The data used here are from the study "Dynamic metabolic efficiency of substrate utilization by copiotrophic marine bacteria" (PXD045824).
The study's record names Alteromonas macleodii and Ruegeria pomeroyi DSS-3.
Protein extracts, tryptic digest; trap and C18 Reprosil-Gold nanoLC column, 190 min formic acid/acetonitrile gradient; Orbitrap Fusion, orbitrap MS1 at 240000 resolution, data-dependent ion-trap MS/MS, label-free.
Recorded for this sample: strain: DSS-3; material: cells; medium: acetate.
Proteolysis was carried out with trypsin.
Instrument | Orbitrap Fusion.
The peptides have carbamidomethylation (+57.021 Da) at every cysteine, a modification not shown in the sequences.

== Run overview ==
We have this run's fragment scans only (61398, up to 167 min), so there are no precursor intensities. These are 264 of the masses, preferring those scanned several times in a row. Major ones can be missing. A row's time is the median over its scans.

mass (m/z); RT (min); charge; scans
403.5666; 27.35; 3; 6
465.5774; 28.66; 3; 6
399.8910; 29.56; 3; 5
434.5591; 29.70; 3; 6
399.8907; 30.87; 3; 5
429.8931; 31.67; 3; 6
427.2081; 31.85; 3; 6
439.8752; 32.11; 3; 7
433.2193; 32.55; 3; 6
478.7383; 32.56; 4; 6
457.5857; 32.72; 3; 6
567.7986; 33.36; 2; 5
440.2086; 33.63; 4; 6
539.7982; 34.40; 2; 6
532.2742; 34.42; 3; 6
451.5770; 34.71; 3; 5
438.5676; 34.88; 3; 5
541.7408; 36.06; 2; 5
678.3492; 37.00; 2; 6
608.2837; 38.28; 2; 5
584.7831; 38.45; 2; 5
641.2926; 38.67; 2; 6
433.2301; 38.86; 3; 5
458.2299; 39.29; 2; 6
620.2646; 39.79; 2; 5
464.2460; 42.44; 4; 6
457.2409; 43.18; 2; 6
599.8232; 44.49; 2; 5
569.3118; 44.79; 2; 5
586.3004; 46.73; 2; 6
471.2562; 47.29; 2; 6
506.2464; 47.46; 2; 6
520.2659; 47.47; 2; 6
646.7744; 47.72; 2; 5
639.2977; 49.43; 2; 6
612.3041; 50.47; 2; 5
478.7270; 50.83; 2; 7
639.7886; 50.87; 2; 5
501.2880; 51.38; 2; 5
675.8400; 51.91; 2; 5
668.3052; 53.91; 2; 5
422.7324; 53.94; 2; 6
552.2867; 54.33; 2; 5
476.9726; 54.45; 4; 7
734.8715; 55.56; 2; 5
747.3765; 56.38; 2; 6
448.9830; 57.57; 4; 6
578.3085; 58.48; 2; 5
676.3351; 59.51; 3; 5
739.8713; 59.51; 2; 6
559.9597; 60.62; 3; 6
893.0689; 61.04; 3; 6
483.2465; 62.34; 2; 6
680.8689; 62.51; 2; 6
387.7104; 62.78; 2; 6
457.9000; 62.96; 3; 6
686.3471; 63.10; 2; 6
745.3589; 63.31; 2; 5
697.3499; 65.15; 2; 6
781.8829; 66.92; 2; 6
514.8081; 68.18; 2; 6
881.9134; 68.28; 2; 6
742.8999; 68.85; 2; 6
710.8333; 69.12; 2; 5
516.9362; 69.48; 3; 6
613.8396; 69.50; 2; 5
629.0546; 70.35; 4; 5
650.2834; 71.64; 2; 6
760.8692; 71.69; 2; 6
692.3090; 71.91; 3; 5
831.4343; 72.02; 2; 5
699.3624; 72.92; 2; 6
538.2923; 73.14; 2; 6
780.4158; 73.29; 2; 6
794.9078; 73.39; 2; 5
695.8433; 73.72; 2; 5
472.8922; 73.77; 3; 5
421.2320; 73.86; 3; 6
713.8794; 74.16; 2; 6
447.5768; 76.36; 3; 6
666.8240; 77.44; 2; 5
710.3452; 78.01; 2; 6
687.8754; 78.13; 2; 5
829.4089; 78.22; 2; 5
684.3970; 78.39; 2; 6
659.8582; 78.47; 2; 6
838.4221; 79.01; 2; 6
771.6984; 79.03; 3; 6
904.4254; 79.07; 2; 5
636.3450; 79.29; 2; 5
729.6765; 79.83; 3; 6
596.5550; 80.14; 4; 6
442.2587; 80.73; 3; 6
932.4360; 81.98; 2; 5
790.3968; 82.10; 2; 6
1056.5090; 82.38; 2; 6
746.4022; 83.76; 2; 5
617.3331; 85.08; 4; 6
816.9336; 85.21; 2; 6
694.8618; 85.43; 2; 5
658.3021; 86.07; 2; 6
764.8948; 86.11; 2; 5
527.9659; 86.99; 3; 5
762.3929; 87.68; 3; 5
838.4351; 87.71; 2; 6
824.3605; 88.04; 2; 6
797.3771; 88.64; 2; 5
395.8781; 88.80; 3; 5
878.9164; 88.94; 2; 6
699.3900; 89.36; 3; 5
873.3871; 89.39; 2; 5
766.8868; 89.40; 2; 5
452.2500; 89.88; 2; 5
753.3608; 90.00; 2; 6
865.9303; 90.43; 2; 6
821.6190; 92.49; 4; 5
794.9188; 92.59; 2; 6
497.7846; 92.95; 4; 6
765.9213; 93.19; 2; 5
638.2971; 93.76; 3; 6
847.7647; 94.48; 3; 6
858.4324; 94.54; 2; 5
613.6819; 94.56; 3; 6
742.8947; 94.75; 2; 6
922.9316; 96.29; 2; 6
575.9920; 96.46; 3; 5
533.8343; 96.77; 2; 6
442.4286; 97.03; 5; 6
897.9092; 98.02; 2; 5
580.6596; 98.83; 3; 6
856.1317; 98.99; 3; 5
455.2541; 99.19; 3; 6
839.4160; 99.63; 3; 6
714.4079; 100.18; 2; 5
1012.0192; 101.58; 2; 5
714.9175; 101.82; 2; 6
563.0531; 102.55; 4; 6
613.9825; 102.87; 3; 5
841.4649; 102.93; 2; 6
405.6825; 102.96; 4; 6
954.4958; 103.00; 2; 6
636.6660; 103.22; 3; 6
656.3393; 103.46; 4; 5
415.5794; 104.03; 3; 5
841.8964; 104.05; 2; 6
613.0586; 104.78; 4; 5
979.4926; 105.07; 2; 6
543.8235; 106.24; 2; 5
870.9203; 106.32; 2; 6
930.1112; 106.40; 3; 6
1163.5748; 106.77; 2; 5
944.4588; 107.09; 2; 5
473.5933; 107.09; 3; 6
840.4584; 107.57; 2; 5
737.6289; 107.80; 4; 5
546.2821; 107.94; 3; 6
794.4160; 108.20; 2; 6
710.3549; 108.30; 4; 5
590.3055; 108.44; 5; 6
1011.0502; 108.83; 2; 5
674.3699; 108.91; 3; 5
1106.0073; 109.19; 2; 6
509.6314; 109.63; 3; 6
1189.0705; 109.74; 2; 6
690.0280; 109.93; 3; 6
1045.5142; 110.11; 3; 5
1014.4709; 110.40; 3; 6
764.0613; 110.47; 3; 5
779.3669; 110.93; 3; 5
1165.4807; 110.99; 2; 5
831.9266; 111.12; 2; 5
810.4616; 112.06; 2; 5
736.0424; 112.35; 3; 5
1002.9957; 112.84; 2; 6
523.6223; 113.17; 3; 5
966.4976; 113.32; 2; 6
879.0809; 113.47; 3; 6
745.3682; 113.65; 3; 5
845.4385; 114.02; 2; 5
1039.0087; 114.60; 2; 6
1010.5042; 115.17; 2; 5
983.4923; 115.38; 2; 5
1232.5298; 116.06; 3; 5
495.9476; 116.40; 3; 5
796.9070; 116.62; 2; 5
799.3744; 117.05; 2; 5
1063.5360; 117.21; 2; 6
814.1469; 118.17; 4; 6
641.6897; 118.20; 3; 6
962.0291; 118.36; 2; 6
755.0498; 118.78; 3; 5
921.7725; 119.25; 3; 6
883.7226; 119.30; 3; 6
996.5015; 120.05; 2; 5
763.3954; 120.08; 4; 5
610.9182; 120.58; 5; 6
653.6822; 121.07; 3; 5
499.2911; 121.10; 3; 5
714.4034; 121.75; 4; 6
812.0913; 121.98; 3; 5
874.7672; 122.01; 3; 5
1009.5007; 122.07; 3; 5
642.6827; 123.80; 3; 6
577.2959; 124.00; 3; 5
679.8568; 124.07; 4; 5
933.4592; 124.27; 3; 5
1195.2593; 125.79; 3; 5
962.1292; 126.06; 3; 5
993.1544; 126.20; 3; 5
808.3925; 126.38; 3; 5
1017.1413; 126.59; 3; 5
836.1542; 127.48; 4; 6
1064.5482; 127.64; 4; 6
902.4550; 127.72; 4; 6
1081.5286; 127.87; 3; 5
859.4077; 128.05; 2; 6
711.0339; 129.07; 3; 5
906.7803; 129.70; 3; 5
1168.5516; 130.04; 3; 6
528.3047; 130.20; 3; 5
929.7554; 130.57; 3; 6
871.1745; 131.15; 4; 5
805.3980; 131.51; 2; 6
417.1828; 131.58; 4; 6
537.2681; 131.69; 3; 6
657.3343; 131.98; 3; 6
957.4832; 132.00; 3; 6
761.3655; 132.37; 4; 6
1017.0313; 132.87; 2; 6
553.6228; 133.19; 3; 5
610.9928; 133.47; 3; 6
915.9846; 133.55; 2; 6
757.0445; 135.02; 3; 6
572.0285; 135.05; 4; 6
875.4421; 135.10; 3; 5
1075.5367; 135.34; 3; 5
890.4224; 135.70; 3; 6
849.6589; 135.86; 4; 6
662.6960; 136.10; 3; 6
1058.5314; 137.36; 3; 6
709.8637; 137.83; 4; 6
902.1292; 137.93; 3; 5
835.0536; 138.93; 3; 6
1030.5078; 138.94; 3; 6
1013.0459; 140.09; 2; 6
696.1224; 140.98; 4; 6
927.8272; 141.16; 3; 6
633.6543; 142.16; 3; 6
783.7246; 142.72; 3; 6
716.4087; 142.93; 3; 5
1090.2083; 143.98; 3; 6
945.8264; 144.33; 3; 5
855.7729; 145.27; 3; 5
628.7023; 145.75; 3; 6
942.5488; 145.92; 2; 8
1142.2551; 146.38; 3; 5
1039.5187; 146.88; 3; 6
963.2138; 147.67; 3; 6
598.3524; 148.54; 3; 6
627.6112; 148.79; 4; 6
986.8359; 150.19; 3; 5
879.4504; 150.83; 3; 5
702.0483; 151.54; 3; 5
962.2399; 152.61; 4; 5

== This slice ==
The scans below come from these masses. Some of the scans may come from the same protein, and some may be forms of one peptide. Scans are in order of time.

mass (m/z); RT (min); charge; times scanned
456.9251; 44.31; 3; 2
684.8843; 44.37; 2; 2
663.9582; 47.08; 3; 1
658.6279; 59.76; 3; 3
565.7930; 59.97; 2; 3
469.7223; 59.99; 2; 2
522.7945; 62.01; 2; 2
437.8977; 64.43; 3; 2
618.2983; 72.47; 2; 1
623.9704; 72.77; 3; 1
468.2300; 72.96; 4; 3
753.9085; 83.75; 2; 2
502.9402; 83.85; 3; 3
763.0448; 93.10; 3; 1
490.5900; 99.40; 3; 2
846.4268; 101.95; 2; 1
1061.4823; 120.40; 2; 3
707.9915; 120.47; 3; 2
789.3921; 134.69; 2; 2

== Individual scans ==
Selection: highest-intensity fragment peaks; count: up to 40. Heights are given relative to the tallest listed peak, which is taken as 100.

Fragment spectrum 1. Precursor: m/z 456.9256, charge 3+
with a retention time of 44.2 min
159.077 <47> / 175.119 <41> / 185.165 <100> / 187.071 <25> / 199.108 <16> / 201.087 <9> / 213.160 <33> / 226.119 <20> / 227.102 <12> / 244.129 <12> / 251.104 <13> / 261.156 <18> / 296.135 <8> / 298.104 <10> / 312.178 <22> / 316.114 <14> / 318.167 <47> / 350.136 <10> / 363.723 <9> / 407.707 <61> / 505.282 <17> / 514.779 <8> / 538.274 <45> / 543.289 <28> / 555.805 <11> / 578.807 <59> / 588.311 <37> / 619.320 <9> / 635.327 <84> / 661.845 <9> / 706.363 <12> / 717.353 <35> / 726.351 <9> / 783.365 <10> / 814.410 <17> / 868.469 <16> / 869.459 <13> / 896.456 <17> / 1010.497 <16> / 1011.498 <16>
Proposed sequence: LVAGGTGRPEGLNK
Est. probability: 0.90
Protein: Aldehyde dehydrogenase family protein (SPO3382, Q5LN30)
Identified fragments:
| m/z | ion |
|---|---|
| 185.17 | a2 |
| 578.81 | y12++ |
| 213.16 | b2 |
| 543.29 | y11++ |
| 261.16 | y2 |
| 244.13 | y2-NH3 |
| 514.78 | y10++ |

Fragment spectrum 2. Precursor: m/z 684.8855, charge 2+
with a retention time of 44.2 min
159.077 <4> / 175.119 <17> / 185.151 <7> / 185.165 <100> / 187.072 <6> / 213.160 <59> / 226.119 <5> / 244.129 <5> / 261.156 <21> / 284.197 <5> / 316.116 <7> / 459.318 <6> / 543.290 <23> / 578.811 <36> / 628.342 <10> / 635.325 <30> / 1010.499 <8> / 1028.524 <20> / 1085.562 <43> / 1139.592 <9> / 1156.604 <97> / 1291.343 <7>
Same neutral mass as scan 1, at another charge and at about the same time. Recurring here: scan 1's b2, y2, y11++ and y12++.
Proposed sequence: LVAGGTGRPEGLNK
Est. probability: 0.90
Protein: Aldehyde dehydrogenase family protein (SPO3382, Q5LN30)
Identified fragments:
| m/z | ion |
|---|---|
| 185.17 | a2 |
| 1156.60 | y12 |
| 213.16 | b2 |
| 1085.56 | y11 |
| 578.81 | y12++ |
| 543.29 | y11++ |
| 261.16 | y2 |
| 628.34 | y13++ |
| 1139.59 | y12-NH3 |
| 187.07 | int EG |
| 284.20 | b3 |
| 244.13 | y2-NH3 |
| 159.08 | int GT |

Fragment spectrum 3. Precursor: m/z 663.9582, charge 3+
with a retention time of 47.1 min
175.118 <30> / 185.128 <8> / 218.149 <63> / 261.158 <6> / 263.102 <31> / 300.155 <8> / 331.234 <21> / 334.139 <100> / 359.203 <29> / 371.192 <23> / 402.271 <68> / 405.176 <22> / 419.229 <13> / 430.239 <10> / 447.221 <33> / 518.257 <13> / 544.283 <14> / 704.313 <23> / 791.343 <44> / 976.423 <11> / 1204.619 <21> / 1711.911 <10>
Proposed sequence: GVLHMM[Oxidation]NNTGQSCNAPSR
Est. probability: 0.45
Competing matches: GVLHM[Oxidation]MNNTGQSCNAPSR [0.40]
The site of the modification is ambiguous.
Protein: Aldehyde dehydrogenase family protein (SPO3382, Q5LN30)
Identified fragments for the first candidate:
| m/z | ion |
|---|---|
| 791.34 | y7 |
| 175.12 | y1 |
| 359.20 | y3 |
| 704.31 | y6 |
| 544.28 | y5 |
| 976.42 | y9 |
| 430.24 | y4 |

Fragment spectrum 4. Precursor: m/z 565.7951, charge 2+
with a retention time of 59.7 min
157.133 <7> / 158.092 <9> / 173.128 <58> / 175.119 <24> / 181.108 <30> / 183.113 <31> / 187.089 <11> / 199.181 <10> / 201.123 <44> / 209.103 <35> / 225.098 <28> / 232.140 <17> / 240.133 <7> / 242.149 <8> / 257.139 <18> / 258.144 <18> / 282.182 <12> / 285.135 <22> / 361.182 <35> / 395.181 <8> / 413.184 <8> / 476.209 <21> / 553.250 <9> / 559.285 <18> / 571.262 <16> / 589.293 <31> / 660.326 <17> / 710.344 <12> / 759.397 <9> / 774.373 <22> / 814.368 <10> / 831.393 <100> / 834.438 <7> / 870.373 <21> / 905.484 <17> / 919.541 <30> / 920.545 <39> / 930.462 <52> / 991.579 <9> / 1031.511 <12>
Proposed sequence: VTVGNALDEGR
Est. probability: 0.99
Protein: Aldehyde dehydrogenase family protein (SPO3382, Q5LN30)
Identified fragments:
| m/z | ion |
|---|---|
| 831.39 | y8 |
| 173.13 | a2 |
| 930.46 | y9 |
| 201.12 | b2 |
| 361.18 | y3 |
| 183.11 | b2-H2O |
| 589.29 | y5 |
| 175.12 | y1 |
| 774.37 | y7 |
| 476.21 | y4 |
| 258.14 | int TVG |
| 232.14 | y2 |
| 660.33 | y6 |
| 282.18 | b3-H2O |
| 1031.51 | y10 |
| 814.37 | y8-NH3 |
| 158.09 | y1-NH3 |
| 240.13 | int TVG-H2O |

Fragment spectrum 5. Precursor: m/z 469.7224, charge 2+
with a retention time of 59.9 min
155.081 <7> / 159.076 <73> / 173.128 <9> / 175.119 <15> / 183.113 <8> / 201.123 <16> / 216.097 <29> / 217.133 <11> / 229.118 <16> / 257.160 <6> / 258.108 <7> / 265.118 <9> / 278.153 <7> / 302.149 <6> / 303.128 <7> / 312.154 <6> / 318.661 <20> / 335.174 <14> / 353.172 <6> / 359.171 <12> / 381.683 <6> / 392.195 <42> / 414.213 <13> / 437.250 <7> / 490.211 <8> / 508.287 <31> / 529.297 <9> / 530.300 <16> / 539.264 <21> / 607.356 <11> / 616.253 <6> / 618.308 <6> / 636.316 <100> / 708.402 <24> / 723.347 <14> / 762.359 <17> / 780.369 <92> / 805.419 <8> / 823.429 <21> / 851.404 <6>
Proposed sequence: SAGSPFGGMK
Est. probability: 0.99
Protein: Aldehyde dehydrogenase family protein (SPO3382, Q5LN30)
Identified fragments:
| m/z | ion |
|---|---|
| 636.32 | y6 |
| 780.37 | y8 |
| 159.08 | b2 |
| 392.20 | y4 |
| 216.10 | b3 |
| 539.26 | y5 |
| 318.66 | y6++ |
| 762.36 | y8-H2O |
| 723.35 | y7 |
| 335.17 | y3 |
| 359.17 | int PFGG |
| 490.21 | int PFGGM |
| 303.13 | b4 |
| 278.15 | y2 |
| 353.17 | y7-H2O++ |
| 851.40 | y9 |
| 302.15 | int PFG |
| 381.68 | y8-H2O++ |

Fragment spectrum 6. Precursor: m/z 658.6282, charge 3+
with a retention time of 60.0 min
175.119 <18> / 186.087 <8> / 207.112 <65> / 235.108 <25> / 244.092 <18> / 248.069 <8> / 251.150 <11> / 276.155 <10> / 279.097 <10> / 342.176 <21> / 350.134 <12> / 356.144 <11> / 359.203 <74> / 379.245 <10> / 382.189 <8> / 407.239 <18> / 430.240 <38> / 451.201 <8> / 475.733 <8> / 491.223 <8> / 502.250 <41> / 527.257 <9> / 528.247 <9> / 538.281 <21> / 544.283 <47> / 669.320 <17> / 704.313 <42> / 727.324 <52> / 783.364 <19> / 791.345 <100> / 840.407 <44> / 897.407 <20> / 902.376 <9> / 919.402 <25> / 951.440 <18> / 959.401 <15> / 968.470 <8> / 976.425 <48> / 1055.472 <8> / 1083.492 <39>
Proposed sequence: GVLHMMNNTGQSCNAPSR
Est. probability: 0.99
Protein: Aldehyde dehydrogenase family protein (SPO3382, Q5LN30)
Identified fragments:
| m/z | ion |
|---|---|
| 791.35 | y7 |
| 359.20 | y3 |
| 207.11 | y4-NH3++ |
| 976.43 | y9 |
| 544.28 | y5 |
| 704.31 | y6 |
| 430.24 | y4 |
| 919.40 | y8 |
| 538.28 | b5 |
| 342.18 | y3-NH3 |
| 897.41 | b8 |
| 783.36 | b7 |
| 175.12 | y1 |
| 407.24 | b4 |
| 669.32 | b6 |
| 959.40 | y9-NH3 |
| 251.15 | int LH |
| 379.25 | a4 |
| 527.26 | y5-NH3 |
| 902.38 | y8-NH3 |
| 382.19 | int LHM |
| 186.09 | int GQ |
| 451.20 | y8-H2O++ |
| 248.07 | int SC |
| 1055.47 | b10 |

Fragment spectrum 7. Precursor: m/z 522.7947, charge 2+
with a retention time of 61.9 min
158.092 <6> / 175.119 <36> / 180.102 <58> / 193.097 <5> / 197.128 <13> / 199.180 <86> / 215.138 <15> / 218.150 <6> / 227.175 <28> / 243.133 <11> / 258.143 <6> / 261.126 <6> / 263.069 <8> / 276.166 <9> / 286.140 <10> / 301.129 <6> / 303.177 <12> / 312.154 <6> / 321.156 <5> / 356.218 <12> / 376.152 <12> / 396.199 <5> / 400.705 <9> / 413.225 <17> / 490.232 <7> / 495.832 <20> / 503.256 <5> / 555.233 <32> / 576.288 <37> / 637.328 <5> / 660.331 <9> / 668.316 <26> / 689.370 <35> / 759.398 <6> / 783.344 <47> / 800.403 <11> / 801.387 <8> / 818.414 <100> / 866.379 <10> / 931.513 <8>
Proposed sequence: LIEIYHTR
Est. probability: 0.99
Protein: Aldehyde dehydrogenase family protein (SPO3382, Q5LN30)
Identified fragments:
| m/z | ion |
|---|---|
| 818.41 | y6 |
| 199.18 | a2 |
| 576.29 | y4 |
| 175.12 | y1 |
| 689.37 | y5 |
| 227.18 | b2 |
| 413.23 | y3 |
| 215.14 | int IE-CO |
| 356.22 | b3 |
| 800.40 | y6-H2O |
| 243.13 | int IE |
| 276.17 | y2 |
| 400.71 | y6-H2O++ |
| 801.39 | y6-NH3 |
| 158.09 | y1-NH3 |
| 301.13 | int YH |
| 396.20 | y3-NH3 |
Probable co-eluting peptide: LM[Oxidation]DLGCYR, charge 2, m/z 522.24; its peaks: b2 261.13, b3 376.15, y4 555.23, y5 668.32, y6 783.34

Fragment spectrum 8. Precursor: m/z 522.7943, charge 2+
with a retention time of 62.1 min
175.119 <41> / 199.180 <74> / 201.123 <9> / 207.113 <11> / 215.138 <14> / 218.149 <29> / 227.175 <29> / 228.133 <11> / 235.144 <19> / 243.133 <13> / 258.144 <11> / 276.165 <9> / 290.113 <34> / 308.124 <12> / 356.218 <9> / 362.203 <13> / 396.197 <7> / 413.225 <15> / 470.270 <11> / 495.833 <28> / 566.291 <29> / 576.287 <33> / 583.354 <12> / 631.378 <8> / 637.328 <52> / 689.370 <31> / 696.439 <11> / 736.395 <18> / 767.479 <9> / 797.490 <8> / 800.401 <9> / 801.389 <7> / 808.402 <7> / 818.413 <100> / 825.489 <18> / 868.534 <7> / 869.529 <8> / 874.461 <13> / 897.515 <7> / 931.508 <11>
Same precursor as scan 7 and at about the same time. Recurring here: that scan's b2, b3, y1, y2, y3, y4, y5 and y6.
Proposed sequence: LIEIYHTR
Est. probability: 0.99
Protein: Aldehyde dehydrogenase family protein (SPO3382, Q5LN30)
Identified fragments:
| m/z | ion |
|---|---|
| 818.41 | y6 |
| 199.18 | a2 |
| 175.12 | y1 |
| 576.29 | y4 |
| 689.37 | y5 |
| 227.18 | b2 |
| 413.23 | y3 |
| 215.14 | int IE-CO |
| 243.13 | int IE |
| 276.17 | y2 |
| 800.40 | y6-H2O |
| 356.22 | b3 |
| 801.39 | y6-NH3 |
| 396.20 | y3-NH3 |
Probable co-eluting peptide: GSYVAGFGSAK, charge 2, m/z 522.26; its peaks: y2 218.15, b3 308.12, y4 362.20, y6 566.29, y7 637.33, y8 736.40

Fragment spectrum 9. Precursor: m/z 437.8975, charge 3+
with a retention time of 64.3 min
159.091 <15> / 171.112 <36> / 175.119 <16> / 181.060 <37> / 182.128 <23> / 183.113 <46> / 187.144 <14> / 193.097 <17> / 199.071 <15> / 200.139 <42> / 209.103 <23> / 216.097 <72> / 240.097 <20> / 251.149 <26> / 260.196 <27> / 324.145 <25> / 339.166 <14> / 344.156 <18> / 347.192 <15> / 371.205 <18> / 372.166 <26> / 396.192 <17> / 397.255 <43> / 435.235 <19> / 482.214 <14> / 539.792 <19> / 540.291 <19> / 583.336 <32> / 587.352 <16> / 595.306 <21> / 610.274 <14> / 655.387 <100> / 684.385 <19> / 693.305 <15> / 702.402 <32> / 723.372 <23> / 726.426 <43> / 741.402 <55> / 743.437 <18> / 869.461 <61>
Proposed sequence: SQQVGAGTWHLK
Est. probability: 0.99
Protein: Aldehyde dehydrogenase family protein (SPO3382, Q5LN30)
Identified fragments:
| m/z | ion |
|---|---|
| 216.10 | b2 |
| 869.46 | y8 |
| 741.40 | y6 |
| 397.26 | y3 |
| 583.34 | y4 |
| 260.20 | y2 |
| 684.39 | y5 |
| 540.29 | y10-H2O++ isotope |
| 539.79 | y10-H2O++ |
| 435.24 | y8++ |
| 371.21 | y6++ |
| 344.16 | b3 |
| 199.07 | b2-NH3 |
| 159.09 | Imm-W |
| 482.21 | int GTWH |

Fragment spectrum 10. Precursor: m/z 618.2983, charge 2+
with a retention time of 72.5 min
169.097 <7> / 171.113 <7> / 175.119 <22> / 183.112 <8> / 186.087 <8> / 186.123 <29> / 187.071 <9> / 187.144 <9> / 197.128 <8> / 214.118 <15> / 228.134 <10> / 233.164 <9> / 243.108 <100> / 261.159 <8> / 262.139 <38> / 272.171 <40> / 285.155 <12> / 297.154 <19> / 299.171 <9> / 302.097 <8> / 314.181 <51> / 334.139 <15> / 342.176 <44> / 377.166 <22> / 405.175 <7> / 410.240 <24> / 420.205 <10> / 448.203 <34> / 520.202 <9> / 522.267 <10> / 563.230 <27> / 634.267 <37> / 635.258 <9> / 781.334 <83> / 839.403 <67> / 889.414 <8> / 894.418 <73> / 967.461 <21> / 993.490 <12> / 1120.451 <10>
Proposed sequence: GANVIFADADDK
Est. probability: 0.99
Protein: Aldehyde dehydrogenase family protein (SPO3382, Q5LN30)
Identified fragments:
| m/z | ion |
|---|---|
| 243.11 | b3 |
| 781.33 | y7 |
| 894.42 | y8 |
| 314.18 | a4 |
| 342.18 | b4 |
| 262.14 | y2 |
| 634.27 | y6 |
| 448.20 | y4 |
| 186.12 | int NV-CO |
| 563.23 | y5 |
| 377.17 | y3 |
| 214.12 | int NV |
| 334.14 | int FAD |
| 993.49 | y9 |
| 285.16 | int ANV |
| 187.07 | int AD |
| 233.16 | int IF-CO |
| 302.10 | int DAD |
| 261.16 | int IF |
| 186.09 | int AN |
| 405.18 | int FADA |

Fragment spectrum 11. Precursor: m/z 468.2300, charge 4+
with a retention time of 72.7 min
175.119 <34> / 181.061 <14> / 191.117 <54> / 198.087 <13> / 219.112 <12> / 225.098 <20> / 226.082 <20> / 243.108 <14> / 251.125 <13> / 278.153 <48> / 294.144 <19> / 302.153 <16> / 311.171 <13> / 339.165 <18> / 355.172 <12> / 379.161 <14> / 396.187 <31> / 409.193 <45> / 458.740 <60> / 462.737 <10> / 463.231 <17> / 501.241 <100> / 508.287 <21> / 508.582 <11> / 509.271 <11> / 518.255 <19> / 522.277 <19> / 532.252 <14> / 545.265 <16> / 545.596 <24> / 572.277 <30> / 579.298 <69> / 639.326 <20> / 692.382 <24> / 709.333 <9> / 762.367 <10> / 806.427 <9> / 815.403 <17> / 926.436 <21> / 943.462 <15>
Proposed sequence: AFQFERPLGDHAPNDR
Est. probability: 0.90
Protein: Aldehyde dehydrogenase family protein (SPO3382, Q5LN30)
Identified fragments:
| m/z | ion |
|---|---|
| 501.24 | y4 |
| 191.12 | a2 |
| 175.12 | y1 |
| 572.28 | y5 |
| 251.13 | y4++ |
| 355.17 | y6++ |
| 219.11 | b2 |
| 508.58 | y13+++ |
| 762.37 | y13++ |
| 709.33 | y6 |

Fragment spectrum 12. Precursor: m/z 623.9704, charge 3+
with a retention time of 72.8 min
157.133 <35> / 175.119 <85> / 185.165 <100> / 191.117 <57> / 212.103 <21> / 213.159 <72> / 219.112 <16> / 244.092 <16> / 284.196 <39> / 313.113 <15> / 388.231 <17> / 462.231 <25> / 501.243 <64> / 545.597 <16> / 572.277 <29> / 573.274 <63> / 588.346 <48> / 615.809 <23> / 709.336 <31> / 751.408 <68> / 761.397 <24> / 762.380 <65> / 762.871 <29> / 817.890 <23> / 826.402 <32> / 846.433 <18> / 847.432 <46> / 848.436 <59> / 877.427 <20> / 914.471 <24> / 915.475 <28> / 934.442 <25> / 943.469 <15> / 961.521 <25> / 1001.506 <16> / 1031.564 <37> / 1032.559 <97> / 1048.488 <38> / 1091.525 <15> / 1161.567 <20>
Same neutral mass as scan 11, in a different charge state and at about the same time. Shared peaks include scan 11's b2, y1, y4, y5 and y6.
Proposed sequence: AFQFERPLGDHAPNDR
Est. probability: 0.90
Protein: Aldehyde dehydrogenase family protein (SPO3382, Q5LN30)
Identified fragments:
| m/z | ion |
|---|---|
| 175.12 | y1 |
| 501.24 | y4 |
| 191.12 | a2 |
| 826.40 | y14++ |
| 709.34 | y6 |
| 572.28 | y5 |
| 817.89 | y14-NH3++ |
| 1161.57 | b10 |
| 219.11 | b2 |
| 1091.53 | y10 |

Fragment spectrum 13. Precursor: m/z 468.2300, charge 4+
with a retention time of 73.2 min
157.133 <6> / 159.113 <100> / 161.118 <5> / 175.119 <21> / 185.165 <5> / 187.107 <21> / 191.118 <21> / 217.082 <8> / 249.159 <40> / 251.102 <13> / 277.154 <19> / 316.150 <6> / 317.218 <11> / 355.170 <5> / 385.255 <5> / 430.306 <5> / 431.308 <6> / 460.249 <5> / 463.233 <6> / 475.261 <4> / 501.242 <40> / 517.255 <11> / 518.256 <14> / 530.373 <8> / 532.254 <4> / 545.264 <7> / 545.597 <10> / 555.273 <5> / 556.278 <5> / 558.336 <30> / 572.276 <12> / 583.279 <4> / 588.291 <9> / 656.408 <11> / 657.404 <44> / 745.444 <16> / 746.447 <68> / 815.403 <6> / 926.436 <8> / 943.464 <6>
Same precursor as scan 11. Shared peaks include that scan's y1, y4, y5 and y6++.
Proposed sequence: AFQFERPLGDHAPNDR
Est. probability: 0.90
Protein: Aldehyde dehydrogenase family protein (SPO3382, Q5LN30)
Identified fragments:
| m/z | ion |
|---|---|
| 501.24 | y4 |
| 175.12 | y1 |
| 191.12 | a2 |
| 572.28 | y5 |
| 355.17 | y6++ |

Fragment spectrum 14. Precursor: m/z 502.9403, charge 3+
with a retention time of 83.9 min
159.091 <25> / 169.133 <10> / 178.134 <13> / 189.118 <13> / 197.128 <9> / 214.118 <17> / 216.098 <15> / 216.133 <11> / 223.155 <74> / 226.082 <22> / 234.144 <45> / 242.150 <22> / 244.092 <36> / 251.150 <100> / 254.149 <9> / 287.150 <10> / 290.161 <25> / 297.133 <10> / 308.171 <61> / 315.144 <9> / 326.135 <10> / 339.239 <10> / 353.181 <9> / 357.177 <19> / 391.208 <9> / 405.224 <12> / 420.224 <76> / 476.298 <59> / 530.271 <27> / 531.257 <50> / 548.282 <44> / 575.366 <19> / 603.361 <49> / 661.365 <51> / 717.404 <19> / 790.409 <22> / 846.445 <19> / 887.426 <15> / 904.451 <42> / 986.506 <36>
Proposed sequence: HIGPVVNELQWSK
Est. probability: 0.99
Protein: Aldehyde dehydrogenase family protein (SPO3382, Q5LN30)
Identified fragments:
| m/z | ion |
|---|---|
| 251.15 | b2 |
| 420.22 | y3 |
| 223.16 | a2 |
| 308.17 | b3 |
| 661.37 | y5 |
| 531.26 | y4-NH3 |
| 603.36 | b6 |
| 234.14 | y2 |
| 548.28 | y4 |
| 904.45 | y7 |
| 244.09 | int NE |
| 530.27 | y4-H2O |
| 159.09 | Imm-W |
| 290.16 | b3-H2O |
| 242.15 | int LQ |
| 790.41 | y6 |
| 226.08 | int NE-H2O |
| 575.37 | a6 |
| 846.45 | b8 |
| 717.40 | b7 |
| 357.18 | int NEL |
| 214.12 | int VN |
| 887.43 | y7-NH3 |
| 216.10 | int NE-CO |
| 405.22 | b4 |
| 216.13 | y2-H2O |
| 169.13 | int PV-CO |
| 287.15 | int QW-CO |
| 197.13 | int PV |
| 254.15 | int GPV |
| 315.14 | int QW |

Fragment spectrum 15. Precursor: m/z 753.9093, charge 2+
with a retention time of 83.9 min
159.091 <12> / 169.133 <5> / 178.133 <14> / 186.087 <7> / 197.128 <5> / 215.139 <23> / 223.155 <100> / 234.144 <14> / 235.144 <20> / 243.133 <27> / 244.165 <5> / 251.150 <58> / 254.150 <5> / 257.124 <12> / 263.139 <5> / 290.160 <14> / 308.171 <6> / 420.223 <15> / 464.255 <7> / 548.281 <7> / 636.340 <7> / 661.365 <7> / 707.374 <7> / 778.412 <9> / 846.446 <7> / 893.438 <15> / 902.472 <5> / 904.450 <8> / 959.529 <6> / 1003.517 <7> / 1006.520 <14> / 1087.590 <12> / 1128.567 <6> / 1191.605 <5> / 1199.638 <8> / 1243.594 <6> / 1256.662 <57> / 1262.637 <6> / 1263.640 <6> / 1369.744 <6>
Same neutral mass as scan 14, in a different charge state and at about the same time. Shared peaks include scan 14's b2, b3, b8, y2, y3, y4, y5 and y7.
Proposed sequence: HIGPVVNELQWSK
Est. probability: 0.99
Protein: Aldehyde dehydrogenase family protein (SPO3382, Q5LN30)
Identified fragments:
| m/z | ion |
|---|---|
| 223.16 | a2 |
| 251.15 | b2 |
| 1256.66 | y11 |
| 420.22 | y3 |
| 290.16 | b3-H2O |
| 234.14 | y2 |
| 159.09 | Imm-W |
| 1087.59 | b10 |
| 904.45 | y7 |
| 1199.64 | y10 |
| 548.28 | y4 |
| 846.45 | b8 |
| 1003.52 | y8 |
| 661.37 | y5 |
| 308.17 | b3 |
| 959.53 | b9 |
| 1369.74 | y12 |
| 169.13 | int PV-CO |
| 254.15 | int GPV |
| 197.13 | int PV |
Probable co-eluting peptide: LEAGQLDAATASMVK, charge 2, m/z 752.89; its peaks: b2 243.13, y4 464.26, y6 636.34, y7 707.37, y8 778.41, y9 893.44, y10 1006.52, y12 1191.61, y13 1262.64

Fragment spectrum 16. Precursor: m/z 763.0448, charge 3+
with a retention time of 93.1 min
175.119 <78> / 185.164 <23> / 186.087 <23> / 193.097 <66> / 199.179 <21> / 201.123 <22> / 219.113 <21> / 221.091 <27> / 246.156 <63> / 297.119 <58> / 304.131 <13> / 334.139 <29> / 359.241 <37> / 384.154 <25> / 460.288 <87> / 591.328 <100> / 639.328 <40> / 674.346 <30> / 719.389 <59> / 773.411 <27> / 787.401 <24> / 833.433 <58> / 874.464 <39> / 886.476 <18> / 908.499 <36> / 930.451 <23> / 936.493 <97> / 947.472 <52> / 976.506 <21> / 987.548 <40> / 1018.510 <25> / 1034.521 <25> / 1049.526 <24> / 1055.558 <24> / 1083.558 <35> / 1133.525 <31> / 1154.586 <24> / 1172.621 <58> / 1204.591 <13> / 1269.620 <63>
Proposed sequence: GYYVRPTVFADANNQMTIAR
Est. probability: 0.99
Protein: Aldehyde dehydrogenase family protein (SPO3382, Q5LN30)
Identified fragments:
| m/z | ion |
|---|---|
| 591.33 | y5 |
| 936.49 | b8 |
| 460.29 | y4 |
| 175.12 | y1 |
| 193.10 | a2 |
| 246.16 | y2 |
| 1269.62 | b11 |
| 719.39 | y6 |
| 833.43 | y7 |
| 947.47 | y8 |
| 639.33 | b5 |
| 359.24 | y3 |
| 908.50 | a8 |
| 1083.56 | b9 |
| 1133.53 | y10 |
| 334.14 | int FAD |
| 221.09 | b2 |
| 1018.51 | y9 |
| 384.15 | b3 |
| 1154.59 | b10 |
| 186.09 | int AN |
| 930.45 | y8-NH3 |
| 201.12 | int TV |
| 219.11 | int FA |

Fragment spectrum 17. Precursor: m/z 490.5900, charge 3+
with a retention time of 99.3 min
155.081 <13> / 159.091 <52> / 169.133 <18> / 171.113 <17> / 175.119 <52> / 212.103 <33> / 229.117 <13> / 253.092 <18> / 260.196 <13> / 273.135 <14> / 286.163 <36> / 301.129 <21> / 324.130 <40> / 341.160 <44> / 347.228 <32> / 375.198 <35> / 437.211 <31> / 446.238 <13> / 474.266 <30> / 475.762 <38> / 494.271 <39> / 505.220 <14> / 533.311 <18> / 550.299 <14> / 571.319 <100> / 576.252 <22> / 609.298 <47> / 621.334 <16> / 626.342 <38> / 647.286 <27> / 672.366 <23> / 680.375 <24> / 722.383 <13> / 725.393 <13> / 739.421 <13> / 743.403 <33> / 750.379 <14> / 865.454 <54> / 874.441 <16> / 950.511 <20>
Proposed sequence: AALPGWMATPVAER
Est. probability: 0.99
Protein: Aldehyde dehydrogenase family protein (SPO3382, Q5LN30)
Identified fragments:
| m/z | ion |
|---|---|
| 571.32 | y5 |
| 175.12 | y1 |
| 159.09 | Imm-W |
| 341.16 | int PGW |
| 286.16 | y5++ |
| 375.20 | y3 |
| 743.40 | y7 |
| 474.27 | y4 |
| 672.37 | y6 |
| 874.44 | y8 |
| 725.39 | y7-H2O |
Probable co-eluting peptide: DHAIIAEIDGYVR, charge 3, m/z 491.26; its peaks: b2 253.09, b3 324.13, b4 437.21, y4 494.27, b5 550.30, y5 609.30, b6 621.33, y6 722.38, b7 750.38

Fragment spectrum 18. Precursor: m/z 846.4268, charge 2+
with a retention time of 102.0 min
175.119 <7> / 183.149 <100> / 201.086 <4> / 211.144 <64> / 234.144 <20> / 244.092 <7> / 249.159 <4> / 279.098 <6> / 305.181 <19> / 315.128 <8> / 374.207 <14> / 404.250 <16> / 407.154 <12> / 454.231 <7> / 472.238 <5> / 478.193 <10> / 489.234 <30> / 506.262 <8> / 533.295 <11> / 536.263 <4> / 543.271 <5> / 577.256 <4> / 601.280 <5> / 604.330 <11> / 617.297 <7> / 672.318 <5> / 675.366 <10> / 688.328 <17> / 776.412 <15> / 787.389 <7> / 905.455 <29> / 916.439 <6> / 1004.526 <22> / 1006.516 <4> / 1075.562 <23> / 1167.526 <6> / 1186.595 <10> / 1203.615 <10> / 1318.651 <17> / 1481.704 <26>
Proposed sequence: PIYDQAVETAAEVASK
Est. probability: 0.99
Protein: Aldehyde dehydrogenase family protein (SPO3382, Q5LN30)
Identified fragments:
| m/z | ion |
|---|---|
| 183.15 | a2 |
| 211.14 | b2 |
| 489.23 | b4 |
| 905.46 | y9 |
| 1481.70 | y14 |
| 1075.56 | y11 |
| 1004.53 | y10 |
| 234.14 | y2 |
| 305.18 | y3 |
| 688.33 | b6 |
| 1318.65 | y13 |
| 404.25 | y4 |
| 776.41 | y8 |
| 374.21 | b3 |
| 407.15 | int YDQ |
| 604.33 | y6 |
| 533.30 | y5 |
| 675.37 | y7 |
| 1186.60 | y12-NH3 |
| 478.19 | int YDQA |
| 1203.62 | y12 |
| 315.13 | int DQA |
| 617.30 | b5 |
| 244.09 | int DQ |
| 787.39 | b7 |
| 916.44 | b8 |
| 279.10 | int YD |
| 201.09 | int AE |

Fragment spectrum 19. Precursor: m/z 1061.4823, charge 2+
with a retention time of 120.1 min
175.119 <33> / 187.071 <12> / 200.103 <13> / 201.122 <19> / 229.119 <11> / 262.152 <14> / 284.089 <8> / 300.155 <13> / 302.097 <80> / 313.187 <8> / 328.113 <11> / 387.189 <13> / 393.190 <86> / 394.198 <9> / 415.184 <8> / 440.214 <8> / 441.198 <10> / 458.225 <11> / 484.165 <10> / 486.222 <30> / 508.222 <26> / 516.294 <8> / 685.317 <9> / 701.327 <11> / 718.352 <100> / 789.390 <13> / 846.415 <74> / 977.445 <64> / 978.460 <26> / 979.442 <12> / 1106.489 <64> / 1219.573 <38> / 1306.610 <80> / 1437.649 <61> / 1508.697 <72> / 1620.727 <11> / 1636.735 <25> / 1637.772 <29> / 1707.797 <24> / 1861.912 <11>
Proposed sequence: GEDLAQAMSLEMGAPIDMSR
Est. probability: 0.99
Protein: Aldehyde dehydrogenase family protein (SPO3382, Q5LN30)
Identified fragments:
| m/z | ion |
|---|---|
| 718.35 | y6 |
| 393.19 | y3 |
| 1306.61 | y12 |
| 302.10 | b3 |
| 846.42 | y8 |
| 1508.70 | y14 |
| 977.45 | y9 |
| 1106.49 | y10 |
| 1437.65 | y13 |
| 1219.57 | y11 |
| 175.12 | y1 |
| 486.22 | b5 |
| 508.22 | y4 |
| 1636.74 | y15 |
| 1707.80 | y16 |
| 201.12 | int SL |
| 262.15 | y2 |
| 200.10 | int AQ |
| 300.16 | int DLA |
| 387.19 | a4 |
| 789.39 | y7 |
| 187.07 | b2 |
| 701.33 | y6-NH3 |
| 458.23 | a5 |
| 229.12 | int DL |
| 685.32 | b7 |
| 313.19 | int LAQ |
| 415.18 | b4 |
| 284.09 | b3-H2O |

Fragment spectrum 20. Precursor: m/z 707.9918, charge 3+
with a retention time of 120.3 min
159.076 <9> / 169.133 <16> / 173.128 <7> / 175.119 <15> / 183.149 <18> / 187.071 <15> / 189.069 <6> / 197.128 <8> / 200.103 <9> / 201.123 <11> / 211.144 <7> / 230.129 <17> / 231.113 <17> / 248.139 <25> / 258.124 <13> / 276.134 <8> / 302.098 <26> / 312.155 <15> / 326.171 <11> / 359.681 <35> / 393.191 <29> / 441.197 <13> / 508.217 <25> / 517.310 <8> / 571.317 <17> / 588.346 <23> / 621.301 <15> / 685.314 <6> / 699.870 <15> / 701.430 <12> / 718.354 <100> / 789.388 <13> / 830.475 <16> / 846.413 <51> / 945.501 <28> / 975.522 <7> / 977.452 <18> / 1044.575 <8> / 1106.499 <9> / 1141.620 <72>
The same neutral mass as scan 19, in a different charge state and at about the same time. Shared peaks include that scan's y1, y3, y4, y6, y7, y8, y9 and y10.
Proposed sequence: GEDLAQAMSLEMGAPIDMSR
Est. probability: 0.99
Protein: Aldehyde dehydrogenase family protein (SPO3382, Q5LN30)
Identified fragments:
| m/z | ion |
|---|---|
| 718.35 | y6 |
| 846.41 | y8 |
| 359.68 | y6++ |
| 393.19 | y3 |
| 302.10 | b3 |
| 508.22 | y4 |
| 977.45 | y9 |
| 183.15 | int PI-CO |
| 621.30 | y5 |
| 187.07 | b2 |
| 175.12 | y1 |
| 789.39 | y7 |
| 201.12 | int SL |
| 326.17 | int PID |
| 159.08 | a2 |
| 200.10 | int AQ |
| 1106.50 | y10 |
| 173.13 | int SL-CO |
| 211.14 | int PI |
| 685.31 | b7 |
| 189.07 | int MG |

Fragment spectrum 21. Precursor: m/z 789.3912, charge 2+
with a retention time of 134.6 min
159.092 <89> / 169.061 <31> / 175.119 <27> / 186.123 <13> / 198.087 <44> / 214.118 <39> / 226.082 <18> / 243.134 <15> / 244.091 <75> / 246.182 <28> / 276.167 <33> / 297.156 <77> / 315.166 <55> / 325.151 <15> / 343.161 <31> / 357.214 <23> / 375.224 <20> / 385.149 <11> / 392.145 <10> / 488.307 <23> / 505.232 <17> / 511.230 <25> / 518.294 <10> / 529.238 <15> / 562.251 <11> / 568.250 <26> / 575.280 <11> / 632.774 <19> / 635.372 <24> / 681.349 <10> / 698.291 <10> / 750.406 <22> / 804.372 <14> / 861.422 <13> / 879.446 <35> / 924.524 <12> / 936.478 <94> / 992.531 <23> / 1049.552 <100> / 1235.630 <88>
Proposed sequence: EGGVWGLEDFLEVK
Est. probability: 0.90
Protein: Aldehyde dehydrogenase family protein (SPO3382, Q5LN30)
Identified fragments:
| m/z | ion |
|---|---|
| 1049.55 | y9 |
| 159.09 | Imm-W |
| 1235.63 | y10 |
| 244.09 | b3 |
| 315.17 | a4 |
| 214.12 | int GGV |
| 879.45 | y7 |
| 343.16 | b4 |
| 169.06 | b2-H2O |
| 246.18 | y2 |
| 568.25 | b6-H2O |
| 511.23 | b5-H2O |
| 635.37 | y5 |
| 488.31 | y4 |
| 992.53 | y8 |
| 357.21 | y3-H2O |
| 750.41 | y6 |
| 375.22 | y3 |
| 226.08 | b3-H2O |
| 505.23 | int LEDF |
| 243.13 | int LE |
| 325.15 | b4-H2O |
| 529.24 | b5 |
| 392.15 | int EDF |

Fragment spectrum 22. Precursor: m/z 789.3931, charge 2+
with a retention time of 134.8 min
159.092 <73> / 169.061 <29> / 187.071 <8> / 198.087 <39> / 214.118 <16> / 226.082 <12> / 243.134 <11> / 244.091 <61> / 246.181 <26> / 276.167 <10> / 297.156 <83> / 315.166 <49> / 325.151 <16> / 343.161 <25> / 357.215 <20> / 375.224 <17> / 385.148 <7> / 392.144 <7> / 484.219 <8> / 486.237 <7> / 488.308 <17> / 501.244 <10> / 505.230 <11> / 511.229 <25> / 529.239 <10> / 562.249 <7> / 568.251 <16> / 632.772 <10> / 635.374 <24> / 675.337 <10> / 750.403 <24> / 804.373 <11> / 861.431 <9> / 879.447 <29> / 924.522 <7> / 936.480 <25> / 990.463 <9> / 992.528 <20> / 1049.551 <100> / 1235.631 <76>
Same precursor as scan 21 and at about the same time. The peaks in common include scan 21's y3, y4, y5, y6, y7, y8, y9 and y10.
Proposed sequence: EGGVWGLEDFLEVK
Est. probability: 0.99
Protein: Aldehyde dehydrogenase family protein (SPO3382, Q5LN30)
Identified fragments:
| m/z | ion |
|---|---|
| 1049.55 | y9 |
| 1235.63 | y10 |
| 159.09 | Imm-W |
| 244.09 | b3 |
| 315.17 | a4 |
| 879.45 | y7 |
| 169.06 | b2-H2O |
| 246.18 | y2 |
| 343.16 | b4 |
| 511.23 | b5-H2O |
| 635.37 | y5 |
| 750.40 | y6 |
| 992.53 | y8 |
| 357.22 | y3-H2O |
| 375.22 | y3 |
| 488.31 | y4 |
| 568.25 | b6-H2O |
| 214.12 | int GGV |
| 325.15 | b4-H2O |
| 226.08 | b3-H2O |
| 505.23 | int LEDF |
| 243.13 | int LE |
| 529.24 | b5 |
| 501.24 | a5 |
| 861.43 | y7-H2O |
| 187.07 | b2 |
| 392.14 | int EDF |
| 486.24 | int WGLE |

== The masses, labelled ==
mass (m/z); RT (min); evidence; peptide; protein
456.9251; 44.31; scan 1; LVAGGTGRPEGLNK; Aldehyde dehydrogenase family protein (Q5LN30)
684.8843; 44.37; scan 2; LVAGGTGRPEGLNK; Aldehyde dehydrogenase family protein (Q5LN30)
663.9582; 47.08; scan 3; GVLHMM[Oxidation]NNTGQSCNAPSR (site uncertain); Aldehyde dehydrogenase family protein (Q5LN30)
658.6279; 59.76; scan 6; GVLHMMNNTGQSCNAPSR; Aldehyde dehydrogenase family protein (Q5LN30)
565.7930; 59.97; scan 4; VTVGNALDEGR; Aldehyde dehydrogenase family protein (Q5LN30)
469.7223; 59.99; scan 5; SAGSPFGGMK; Aldehyde dehydrogenase family protein (Q5LN30)
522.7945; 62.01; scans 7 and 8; LIEIYHTR; Aldehyde dehydrogenase family protein (Q5LN30)
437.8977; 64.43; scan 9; SQQVGAGTWHLK; Aldehyde dehydrogenase family protein (Q5LN30)
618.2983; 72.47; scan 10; GANVIFADADDK; Aldehyde dehydrogenase family protein (Q5LN30)
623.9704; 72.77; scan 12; AFQFERPLGDHAPNDR; Aldehyde dehydrogenase family protein (Q5LN30)
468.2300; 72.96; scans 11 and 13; AFQFERPLGDHAPNDR; Aldehyde dehydrogenase family protein (Q5LN30)
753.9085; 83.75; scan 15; HIGPVVNELQWSK; Aldehyde dehydrogenase family protein (Q5LN30)
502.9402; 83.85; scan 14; HIGPVVNELQWSK; Aldehyde dehydrogenase family protein (Q5LN30)
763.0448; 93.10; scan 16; GYYVRPTVFADANNQMTIAR; Aldehyde dehydrogenase family protein (Q5LN30)
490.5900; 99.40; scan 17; AALPGWMATPVAER; Aldehyde dehydrogenase family protein (Q5LN30)
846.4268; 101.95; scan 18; PIYDQAVETAAEVASK; Aldehyde dehydrogenase family protein (Q5LN30)
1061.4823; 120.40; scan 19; GEDLAQAMSLEMGAPIDMSR; Aldehyde dehydrogenase family protein (Q5LN30)
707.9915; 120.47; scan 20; GEDLAQAMSLEMGAPIDMSR; Aldehyde dehydrogenase family protein (Q5LN30)
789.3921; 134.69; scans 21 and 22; EGGVWGLEDFLEVK; Aldehyde dehydrogenase family protein (Q5LN30)

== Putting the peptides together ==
- Scans 1, 2, 3, 4, 5, 6, 7, 8, 9, 10, 11, 12, 13, 14, 15, 16, 17, 18, 19, 20, 21 and 22: 14 peptides of Aldehyde dehydrogenase family protein (SPO3382, Q5LN30). These scans cover residues 53-66, 73-112, 120-135, 254-265, 270-287, 293-332, 347-380, 442-451 and 458-471 of its 479 residues.